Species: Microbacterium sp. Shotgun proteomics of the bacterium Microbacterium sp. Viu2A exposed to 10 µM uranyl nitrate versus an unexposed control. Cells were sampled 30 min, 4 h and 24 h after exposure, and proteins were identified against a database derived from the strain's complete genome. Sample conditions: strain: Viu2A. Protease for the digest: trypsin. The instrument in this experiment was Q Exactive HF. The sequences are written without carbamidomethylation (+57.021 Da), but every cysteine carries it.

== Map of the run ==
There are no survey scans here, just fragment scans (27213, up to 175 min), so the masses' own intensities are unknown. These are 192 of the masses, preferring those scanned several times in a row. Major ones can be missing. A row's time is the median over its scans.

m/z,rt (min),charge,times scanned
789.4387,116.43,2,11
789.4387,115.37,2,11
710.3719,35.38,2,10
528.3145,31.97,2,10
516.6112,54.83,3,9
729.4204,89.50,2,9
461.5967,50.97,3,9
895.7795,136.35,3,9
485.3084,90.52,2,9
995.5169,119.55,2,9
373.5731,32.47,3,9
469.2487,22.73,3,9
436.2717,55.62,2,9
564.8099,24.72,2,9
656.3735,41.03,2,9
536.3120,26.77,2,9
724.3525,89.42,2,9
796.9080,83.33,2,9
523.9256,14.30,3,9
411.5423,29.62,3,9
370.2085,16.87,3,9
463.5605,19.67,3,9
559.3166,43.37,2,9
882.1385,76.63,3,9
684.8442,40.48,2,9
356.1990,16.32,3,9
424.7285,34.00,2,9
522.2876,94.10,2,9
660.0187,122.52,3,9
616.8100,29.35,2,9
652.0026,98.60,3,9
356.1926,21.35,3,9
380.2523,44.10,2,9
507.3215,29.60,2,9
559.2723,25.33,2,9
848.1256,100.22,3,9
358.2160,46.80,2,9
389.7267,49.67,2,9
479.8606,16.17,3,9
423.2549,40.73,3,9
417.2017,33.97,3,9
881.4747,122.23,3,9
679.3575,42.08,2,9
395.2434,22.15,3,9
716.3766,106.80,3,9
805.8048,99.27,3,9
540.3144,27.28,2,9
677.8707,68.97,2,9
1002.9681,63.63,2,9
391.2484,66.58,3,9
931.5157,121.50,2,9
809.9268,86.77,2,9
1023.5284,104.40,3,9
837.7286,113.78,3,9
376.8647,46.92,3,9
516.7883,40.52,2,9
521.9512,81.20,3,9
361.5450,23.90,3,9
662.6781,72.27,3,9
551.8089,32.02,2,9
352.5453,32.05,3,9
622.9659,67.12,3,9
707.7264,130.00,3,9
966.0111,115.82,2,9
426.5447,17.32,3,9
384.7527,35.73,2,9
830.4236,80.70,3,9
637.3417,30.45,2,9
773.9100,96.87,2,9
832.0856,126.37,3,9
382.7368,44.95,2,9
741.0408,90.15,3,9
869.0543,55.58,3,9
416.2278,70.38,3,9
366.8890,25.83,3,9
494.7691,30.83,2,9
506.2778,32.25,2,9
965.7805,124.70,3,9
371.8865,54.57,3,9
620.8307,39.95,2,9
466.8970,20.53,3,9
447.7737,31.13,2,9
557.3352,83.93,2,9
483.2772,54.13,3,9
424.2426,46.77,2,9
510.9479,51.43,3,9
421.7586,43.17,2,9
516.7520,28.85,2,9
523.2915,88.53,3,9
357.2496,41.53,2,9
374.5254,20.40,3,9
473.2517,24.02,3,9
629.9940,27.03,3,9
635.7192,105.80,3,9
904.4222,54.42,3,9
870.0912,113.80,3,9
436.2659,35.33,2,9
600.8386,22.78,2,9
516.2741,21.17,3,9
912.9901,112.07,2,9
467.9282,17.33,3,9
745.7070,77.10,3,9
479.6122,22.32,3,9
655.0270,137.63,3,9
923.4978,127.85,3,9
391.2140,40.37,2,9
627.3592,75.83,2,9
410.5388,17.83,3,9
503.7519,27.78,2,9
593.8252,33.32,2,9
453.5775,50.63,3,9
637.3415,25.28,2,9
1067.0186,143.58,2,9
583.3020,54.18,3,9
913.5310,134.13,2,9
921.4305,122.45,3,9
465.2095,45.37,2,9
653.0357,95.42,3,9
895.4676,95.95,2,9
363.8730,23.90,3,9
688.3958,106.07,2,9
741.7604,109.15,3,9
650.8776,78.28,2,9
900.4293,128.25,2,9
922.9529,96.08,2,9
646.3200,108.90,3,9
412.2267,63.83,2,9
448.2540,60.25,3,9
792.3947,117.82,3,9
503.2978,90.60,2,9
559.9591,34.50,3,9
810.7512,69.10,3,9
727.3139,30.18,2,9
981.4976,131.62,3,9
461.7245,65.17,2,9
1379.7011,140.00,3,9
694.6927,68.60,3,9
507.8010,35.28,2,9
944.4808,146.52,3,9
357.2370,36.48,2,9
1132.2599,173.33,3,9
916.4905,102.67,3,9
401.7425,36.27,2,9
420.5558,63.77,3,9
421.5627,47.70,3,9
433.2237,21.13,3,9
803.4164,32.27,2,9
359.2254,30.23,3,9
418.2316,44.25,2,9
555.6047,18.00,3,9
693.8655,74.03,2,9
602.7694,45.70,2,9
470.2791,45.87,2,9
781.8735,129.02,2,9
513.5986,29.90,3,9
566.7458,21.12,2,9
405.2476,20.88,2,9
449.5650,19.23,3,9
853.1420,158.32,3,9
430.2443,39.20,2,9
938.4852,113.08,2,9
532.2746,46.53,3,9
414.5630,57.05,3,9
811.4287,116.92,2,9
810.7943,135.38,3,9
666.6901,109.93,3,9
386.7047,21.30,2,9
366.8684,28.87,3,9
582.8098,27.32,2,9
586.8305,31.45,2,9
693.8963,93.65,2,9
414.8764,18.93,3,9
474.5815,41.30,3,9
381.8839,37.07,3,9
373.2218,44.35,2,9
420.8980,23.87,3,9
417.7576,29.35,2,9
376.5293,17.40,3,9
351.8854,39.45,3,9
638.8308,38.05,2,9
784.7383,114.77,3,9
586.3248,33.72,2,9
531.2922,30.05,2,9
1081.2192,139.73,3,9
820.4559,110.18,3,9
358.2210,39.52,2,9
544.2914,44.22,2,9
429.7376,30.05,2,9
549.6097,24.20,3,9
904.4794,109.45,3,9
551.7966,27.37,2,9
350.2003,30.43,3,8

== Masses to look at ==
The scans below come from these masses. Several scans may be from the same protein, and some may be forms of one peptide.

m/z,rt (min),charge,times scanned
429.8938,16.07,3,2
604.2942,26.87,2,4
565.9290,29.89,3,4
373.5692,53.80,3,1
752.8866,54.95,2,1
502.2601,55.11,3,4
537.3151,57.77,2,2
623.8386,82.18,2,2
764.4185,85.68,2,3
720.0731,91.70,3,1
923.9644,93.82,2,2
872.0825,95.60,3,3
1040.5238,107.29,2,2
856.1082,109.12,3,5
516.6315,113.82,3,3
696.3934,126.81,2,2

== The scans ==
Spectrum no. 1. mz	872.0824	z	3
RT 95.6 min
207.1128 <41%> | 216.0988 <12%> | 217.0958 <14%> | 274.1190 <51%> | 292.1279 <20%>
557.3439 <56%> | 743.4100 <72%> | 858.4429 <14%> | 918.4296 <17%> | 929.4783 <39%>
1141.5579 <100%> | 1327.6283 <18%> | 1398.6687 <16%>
Annotation: 557.3439 y5, 743.4100 y6, 858.4429 y7, 929.4783 y8, 1141.5579 y10, 1327.6283 y12, 1398.6687 y13, 292.1279 b3, 217.0958 b2-H2O, 274.1190 b3-H2O, 207.1128 a2, 216.0988 internal-SGA
Interpretation: FSGATGTWSAHLAADPDADWPTIAR - probable, 90%
Source protein: Adenylosuccinate lyase (purB, A0ACD4BAY7, Microbacterium maritypicum)

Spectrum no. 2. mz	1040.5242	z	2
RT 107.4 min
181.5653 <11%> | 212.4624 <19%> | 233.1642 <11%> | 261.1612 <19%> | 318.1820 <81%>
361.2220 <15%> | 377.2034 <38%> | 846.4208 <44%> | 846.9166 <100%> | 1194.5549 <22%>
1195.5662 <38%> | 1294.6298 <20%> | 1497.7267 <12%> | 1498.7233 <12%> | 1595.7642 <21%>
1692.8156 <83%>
Annotation: 377.2034 y3, 1194.5549 y11, 1497.7267 y14, 846.4208 y16++, 261.1612 b2, 318.1820 b3, 233.1642 a2, 1498.7233 y14 M+1
Interpretation: LFGAPPGFVGFEEGGQLTEK - probable, 90%
Source protein: ATP-dependent Clp protease ATP-binding protein (F6W70_02015, A0A4Y4BBA9, Microbacterium maritypicum)

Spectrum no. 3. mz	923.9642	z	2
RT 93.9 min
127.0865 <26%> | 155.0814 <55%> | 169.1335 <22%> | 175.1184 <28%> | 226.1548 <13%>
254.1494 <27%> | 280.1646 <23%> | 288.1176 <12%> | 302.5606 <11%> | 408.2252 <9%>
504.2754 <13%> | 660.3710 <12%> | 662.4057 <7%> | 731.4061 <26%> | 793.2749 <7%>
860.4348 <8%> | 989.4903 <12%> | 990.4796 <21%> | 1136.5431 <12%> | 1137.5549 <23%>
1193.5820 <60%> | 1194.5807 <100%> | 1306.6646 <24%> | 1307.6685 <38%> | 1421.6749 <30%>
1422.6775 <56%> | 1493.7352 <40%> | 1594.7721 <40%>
Annotation: 175.1184 y1, 504.2754 y4, 660.3710 y6, 731.4061 y7, 860.4348 y8, 989.4903 y9, 1136.5431 y10, 1193.5820 y11, 1306.6646 y12, 1421.6749 y13, 155.0814 b2, 254.1494 b3, 408.2252 b5-H2O, 127.0865 a2, 226.1548 a3, 288.1176 internal-TAD, 1307.6685 y12 M+1
Interpretation: GPVTADLGFEEAGVTLDR - secure, 99%
Source protein: Dihydrolipoyl dehydrogenase (pdhD, A0A4Y4B627, Microbacterium maritypicum)

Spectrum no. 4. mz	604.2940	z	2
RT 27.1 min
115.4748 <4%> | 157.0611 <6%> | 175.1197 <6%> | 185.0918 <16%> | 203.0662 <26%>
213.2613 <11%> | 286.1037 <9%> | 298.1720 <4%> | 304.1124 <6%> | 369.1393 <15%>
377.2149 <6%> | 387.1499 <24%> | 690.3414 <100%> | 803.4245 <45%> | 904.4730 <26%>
Annotation: 175.1197 y1, 377.2149 y3, 690.3414 y6, 803.4245 y7, 904.4730 y8, 203.0662 b2, 304.1124 b3, 286.1037 b3-H2O, 387.1499 b4-H2O, 185.0918 internal-SP
Interpretation: SDTTLSPETTR - secure, 99%
Source protein: Iron-sulfur cluster insertion protein ErpA (erpA, A0ACD4BA84, Microbacterium maritypicum)

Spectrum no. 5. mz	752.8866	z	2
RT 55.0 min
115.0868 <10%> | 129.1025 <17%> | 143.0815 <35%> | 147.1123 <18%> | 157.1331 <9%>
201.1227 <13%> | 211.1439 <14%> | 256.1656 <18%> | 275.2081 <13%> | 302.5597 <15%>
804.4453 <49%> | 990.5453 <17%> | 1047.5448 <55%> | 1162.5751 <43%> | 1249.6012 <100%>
Annotation: 1249.6012 y11, 143.0815 b2, 256.1656 b3, 1047.5448 b10, 115.0868 a2
Interpretation: AAIEEAFTLTADPR - uncertain, 60% / none of these - uncertain, 40%
Source protein: GTP 3',8-cyclase (moaA, A0A147FBC0, Microbacterium testaceum), if the peptide is right

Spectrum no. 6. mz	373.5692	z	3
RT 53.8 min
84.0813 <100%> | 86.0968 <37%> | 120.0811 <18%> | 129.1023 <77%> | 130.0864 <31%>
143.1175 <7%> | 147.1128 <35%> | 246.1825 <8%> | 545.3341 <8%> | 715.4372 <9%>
Annotation: 147.1128 y1, 246.1825 y2, 545.3341 y5, 715.4372 y7, 129.1023 y1-H2O, 130.0864 y1-NH3, 84.0813 imm(K-NH3), 86.0968 imm(L/I), 120.0811 imm(F)
Interpretation: KFKGLEGLVK - probable, 90%
Source protein: Dihydrolipoyl dehydrogenase (pdhD, A0A4Y4B627, Microbacterium maritypicum)

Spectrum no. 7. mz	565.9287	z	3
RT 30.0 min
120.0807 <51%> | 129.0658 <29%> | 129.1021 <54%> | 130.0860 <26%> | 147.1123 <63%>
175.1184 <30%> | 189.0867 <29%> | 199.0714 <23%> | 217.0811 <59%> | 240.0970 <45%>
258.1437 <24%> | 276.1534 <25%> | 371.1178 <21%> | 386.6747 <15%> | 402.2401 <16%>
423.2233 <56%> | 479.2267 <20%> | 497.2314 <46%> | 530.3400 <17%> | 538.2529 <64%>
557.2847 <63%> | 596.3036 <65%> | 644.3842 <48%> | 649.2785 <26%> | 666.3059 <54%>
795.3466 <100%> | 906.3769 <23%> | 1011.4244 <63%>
Annotation: 147.1123 y1, 276.1534 y2, 423.2233 y3, 538.2529 y4, 666.3059 y5, 795.3466 y6, 1011.4244 y8, 129.1021 y1-H2O, 130.0860 y1-NH3, 258.1437 y2-H2O, 649.2785 y5-NH3, 906.3769 y7-H2O, 240.0970 b2-H2O, 497.2314 b4-H2O, 596.3036 b5-H2O, 189.0867 internal-SE-CO, 199.0714 internal-SE-H2O, 217.0811 internal-SE, 120.0807 imm(F)
Interpretation: EQKEVASEEQDFEK - secure, 99%
Source protein: ATP-dependent Clp protease ATP-binding protein (F6W70_02015, A0A4Y4BBA9, Microbacterium maritypicum)

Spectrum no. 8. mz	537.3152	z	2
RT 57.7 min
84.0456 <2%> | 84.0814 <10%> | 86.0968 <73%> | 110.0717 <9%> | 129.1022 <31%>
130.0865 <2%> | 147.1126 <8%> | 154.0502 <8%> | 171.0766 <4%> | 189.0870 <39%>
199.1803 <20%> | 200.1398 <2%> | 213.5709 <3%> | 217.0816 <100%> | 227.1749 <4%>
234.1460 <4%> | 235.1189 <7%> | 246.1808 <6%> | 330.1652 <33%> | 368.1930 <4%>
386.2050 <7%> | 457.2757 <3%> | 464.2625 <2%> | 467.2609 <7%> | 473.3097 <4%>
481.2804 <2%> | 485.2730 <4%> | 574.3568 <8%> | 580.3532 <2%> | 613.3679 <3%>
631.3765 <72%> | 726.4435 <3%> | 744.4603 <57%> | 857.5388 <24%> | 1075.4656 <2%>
Annotation: 147.1126 y1, 246.1808 y2, 473.3097 y5, 574.3568 y6, 631.3765 y7, 744.4603 y8, 857.5388 y9, 217.0816 b2, 330.1652 b3, 129.1022 y1-H2O, 130.0865 y1-NH3, 613.3679 y7-H2O, 726.4435 y8-H2O, 189.0870 a2, 199.1803 internal-II-CO, 227.1749 internal-II, 84.0456 imm(E-H2O), 84.0814 imm(K-NH3), 86.0968 imm(L/I)
Interpretation: SEIIGTGGLVK - secure, 99%
Source protein: Dihydrolipoyl dehydrogenase (pdhD, A0A4Y4B627, Microbacterium maritypicum)

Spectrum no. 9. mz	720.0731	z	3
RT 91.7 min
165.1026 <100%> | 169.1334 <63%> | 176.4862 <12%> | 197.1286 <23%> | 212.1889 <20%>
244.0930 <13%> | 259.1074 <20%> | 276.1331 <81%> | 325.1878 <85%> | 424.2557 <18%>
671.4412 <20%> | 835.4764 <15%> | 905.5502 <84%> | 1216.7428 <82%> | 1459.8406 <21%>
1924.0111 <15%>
Annotation: 671.4412 y6, 905.5502 y8, 1216.7428 y11, 1459.8406 y13, 276.1331 b2, 835.4764 y15-NH3++, 259.1074 b2-NH3, 169.1334 internal-PV-CO, 197.1286 internal-PV, 244.0930 internal-NE, 325.1878 internal-QPV, 424.2557 internal-PVQV
Interpretation: FQPVQVNEPTLPHAINILK - probable, 90%
Source protein: ATP-dependent Clp protease ATP-binding protein (F6W70_02015, A0A4Y4BBA9, Microbacterium maritypicum)

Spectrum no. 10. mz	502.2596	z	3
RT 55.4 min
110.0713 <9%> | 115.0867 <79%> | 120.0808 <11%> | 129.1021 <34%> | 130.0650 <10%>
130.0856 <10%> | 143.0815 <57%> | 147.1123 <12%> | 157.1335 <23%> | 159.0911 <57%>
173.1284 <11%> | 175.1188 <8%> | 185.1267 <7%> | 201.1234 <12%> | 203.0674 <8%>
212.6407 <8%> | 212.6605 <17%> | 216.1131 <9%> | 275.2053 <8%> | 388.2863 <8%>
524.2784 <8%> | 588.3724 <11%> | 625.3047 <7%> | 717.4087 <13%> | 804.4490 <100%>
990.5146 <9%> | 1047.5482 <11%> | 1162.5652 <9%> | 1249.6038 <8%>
Annotation: 175.1188 y1, 1249.6038 y11, 625.3047 y11++, 143.0815 b2, 115.0867 a2, 120.0808 imm(F)
Interpretation: AAIEEAFTLTADPR - probable, 90%
Source protein: GTP 3',8-cyclase (moaA, A0A147FBC0, Microbacterium testaceum)

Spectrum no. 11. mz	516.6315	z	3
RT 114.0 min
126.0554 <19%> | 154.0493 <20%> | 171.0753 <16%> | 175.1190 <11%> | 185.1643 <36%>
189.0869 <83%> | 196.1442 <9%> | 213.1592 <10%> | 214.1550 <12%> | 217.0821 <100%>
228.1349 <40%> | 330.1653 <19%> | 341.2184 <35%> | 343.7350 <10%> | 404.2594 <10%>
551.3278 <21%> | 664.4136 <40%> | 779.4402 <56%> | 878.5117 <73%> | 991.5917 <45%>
Annotation: 175.1190 y1, 404.2594 y3, 551.3278 y4, 664.4136 y5, 779.4402 y6, 878.5117 y7, 991.5917 y8, 217.0821 b2, 330.1653 b3, 189.0869 a2, 185.1643 internal-LV-CO, 213.1592 internal-LV, 228.1349 internal-VQ, 341.2184 internal-LVQ
Interpretation: SELVQIVDLFTKR - secure, 99%
Source protein: ATP-dependent Clp protease ATP-binding protein (F6W70_02015, A0A4Y4BBA9, Microbacterium maritypicum)

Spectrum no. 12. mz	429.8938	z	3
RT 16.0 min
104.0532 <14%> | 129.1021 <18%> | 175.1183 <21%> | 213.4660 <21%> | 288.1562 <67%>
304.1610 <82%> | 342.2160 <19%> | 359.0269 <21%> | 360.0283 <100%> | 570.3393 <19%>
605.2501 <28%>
Annotation: 175.1183 y1, 304.1610 y2, 605.2501 y5, 570.3393 b5, 342.2160 b6++
Interpretation: AVRDKLDADER - probable, 90%
Source protein: Class II fructose-bisphosphate aldolase (NMQ05_00595, A0ACD4B6E3, Microbacterium maritypicum)

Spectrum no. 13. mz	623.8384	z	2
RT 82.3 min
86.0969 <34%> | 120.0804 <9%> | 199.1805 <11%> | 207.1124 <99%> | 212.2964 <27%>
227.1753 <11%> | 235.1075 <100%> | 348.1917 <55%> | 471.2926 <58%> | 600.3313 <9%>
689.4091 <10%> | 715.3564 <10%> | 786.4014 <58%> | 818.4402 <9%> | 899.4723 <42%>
Annotation: 471.2926 y5, 600.3313 y6, 715.3564 y7, 786.4014 y8, 899.4723 y9, 235.1075 b2, 348.1917 b3, 207.1124 a2, 199.1805 internal-LL-CO, 227.1753 internal-LL, 86.0969 imm(L/I), 120.0804 imm(F)
Interpretation: SFLLADEPGLGK - secure, 99%
Source protein: DEAD/DEAH box helicase (F6W70_06750, A0A4Y4B7R8, Microbacterium maritypicum)

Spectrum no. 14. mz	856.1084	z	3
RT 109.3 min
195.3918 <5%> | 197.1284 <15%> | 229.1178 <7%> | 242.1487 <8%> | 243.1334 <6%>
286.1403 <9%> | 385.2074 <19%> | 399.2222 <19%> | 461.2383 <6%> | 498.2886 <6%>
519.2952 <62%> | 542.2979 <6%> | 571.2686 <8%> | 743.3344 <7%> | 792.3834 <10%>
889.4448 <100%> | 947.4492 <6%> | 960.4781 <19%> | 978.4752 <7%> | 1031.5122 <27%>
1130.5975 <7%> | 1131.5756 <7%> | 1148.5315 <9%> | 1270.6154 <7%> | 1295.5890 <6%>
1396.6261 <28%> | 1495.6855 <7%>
Annotation: 947.4492 y8, 1148.5315 y10, 1295.5890 y11, 1396.6261 y12, 1495.6855 y13, 978.4752 y17++, 399.2222 b4, 498.2886 b5, 792.3834 y7-H2O, 286.1403 internal-GVE, 385.2074 internal-GVEV, 461.2383 internal-PVYT
Interpretation: IGVEVLPVYTVTFSNHTGYGAWR - probable, 90%
Source protein: pyridoxal kinase (pdxY, A0AAJ6ARE8, Microbacterium maritypicum)

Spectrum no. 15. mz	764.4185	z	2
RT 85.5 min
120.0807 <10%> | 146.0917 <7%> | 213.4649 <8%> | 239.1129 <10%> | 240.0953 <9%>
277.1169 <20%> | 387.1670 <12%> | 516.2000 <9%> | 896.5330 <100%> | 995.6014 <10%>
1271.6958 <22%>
Annotation: 896.5330 y9, 995.6014 y10, 1271.6958 y12, 239.1129 b2-H2O, 240.0953 b2-NH3, 387.1670 b3-NH3, 516.2000 b4-NH3, 277.1169 internal-FE, 120.0807 imm(F)
Interpretation: QQFEVPIQAAIGAR - uncertain, 60% / none of these - uncertain, 40%
Source protein: Elongation factor 4 (lepA, A0AAJ5VDQ4, Microbacterium maritypicum), if the peptide is right

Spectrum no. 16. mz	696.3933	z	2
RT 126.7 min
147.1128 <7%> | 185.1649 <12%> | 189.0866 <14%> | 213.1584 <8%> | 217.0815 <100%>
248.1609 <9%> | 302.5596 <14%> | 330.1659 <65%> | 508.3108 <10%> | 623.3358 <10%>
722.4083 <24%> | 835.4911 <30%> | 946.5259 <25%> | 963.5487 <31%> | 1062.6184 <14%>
Relative to scan 11, the neutral mass is about 156.10 Da lighter. Recurring here: that scan's b2 and b3. Shifted by that mass: that scan's y3 to 248.1609 (y2 here), y5 to 508.3108 (y4 here), y6 to 623.3358 (y5 here), y7 to 722.4083 (y6 here), y8 to 835.4911 (y7 here).
Annotation: 147.1128 y1, 248.1609 y2, 508.3108 y4, 623.3358 y5, 722.4083 y6, 835.4911 y7, 963.5487 y8, 1062.6184 y9, 217.0815 b2, 330.1659 b3, 946.5259 y8-NH3, 189.0866 a2, 185.1649 internal-LV-CO, 213.1584 internal-LV
Interpretation: SELVQIVDLFTK - secure, 99%
Source protein: ATP-dependent Clp protease ATP-binding protein (F6W70_02015, A0A4Y4BBA9, Microbacterium maritypicum)

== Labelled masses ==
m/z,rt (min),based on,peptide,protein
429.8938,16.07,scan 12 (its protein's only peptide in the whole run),AVRDKLDADER,Class II fructose-bisphosphate aldolase (A0ACD4B6E3) (rests on one peptide)
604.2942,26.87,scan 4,SDTTLSPETTR,erpA
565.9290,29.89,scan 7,EQKEVASEEQDFEK,ATP-dependent Clp protease ATP-binding protein (A0A4Y4BBA9)
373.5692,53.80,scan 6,KFKGLEGLVK,pdhD
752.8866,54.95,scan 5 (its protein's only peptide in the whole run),AAIEEAFTLTADPR (uncertain),"moaA, if the peptide is right (rests on one peptide)"
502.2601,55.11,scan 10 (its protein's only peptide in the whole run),AAIEEAFTLTADPR,moaA (rests on one peptide)
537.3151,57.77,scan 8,SEIIGTGGLVK,pdhD
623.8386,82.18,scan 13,SFLLADEPGLGK,DEAD/DEAH box helicase (A0A4Y4B7R8)
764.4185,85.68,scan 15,QQFEVPIQAAIGAR (uncertain),"lepA, if the peptide is right"
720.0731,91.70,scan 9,FQPVQVNEPTLPHAINILK,ATP-dependent Clp protease ATP-binding protein (A0A4Y4BBA9)
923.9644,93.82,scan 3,GPVTADLGFEEAGVTLDR,pdhD
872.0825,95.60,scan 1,FSGATGTWSAHLAADPDADWPTIAR,purB
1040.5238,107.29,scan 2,LFGAPPGFVGFEEGGQLTEK,ATP-dependent Clp protease ATP-binding protein (A0A4Y4BBA9)
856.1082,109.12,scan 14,IGVEVLPVYTVTFSNHTGYGAWR,pdxY
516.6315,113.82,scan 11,SELVQIVDLFTKR,ATP-dependent Clp protease ATP-binding protein (A0A4Y4BBA9)
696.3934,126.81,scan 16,SELVQIVDLFTK,ATP-dependent Clp protease ATP-binding protein (A0A4Y4BBA9)

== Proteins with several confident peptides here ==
- Scans 2, 7, 9, 11 and 16: 5 peptides of ATP-dependent Clp protease ATP-binding protein (F6W70_02015, A0A4Y4BBA9, Microbacterium maritypicum). These scans cover residues 342-360, 433-446, 594-613 and 725-737 of its 844 residues.
- Scans 3, 6 and 8: 3 peptides of Dihydrolipoyl dehydrogenase (pdhD, A0A4Y4B627, Microbacterium maritypicum). These scans cover residues 95-104, 264-281 and 379-389 of its 457 residues.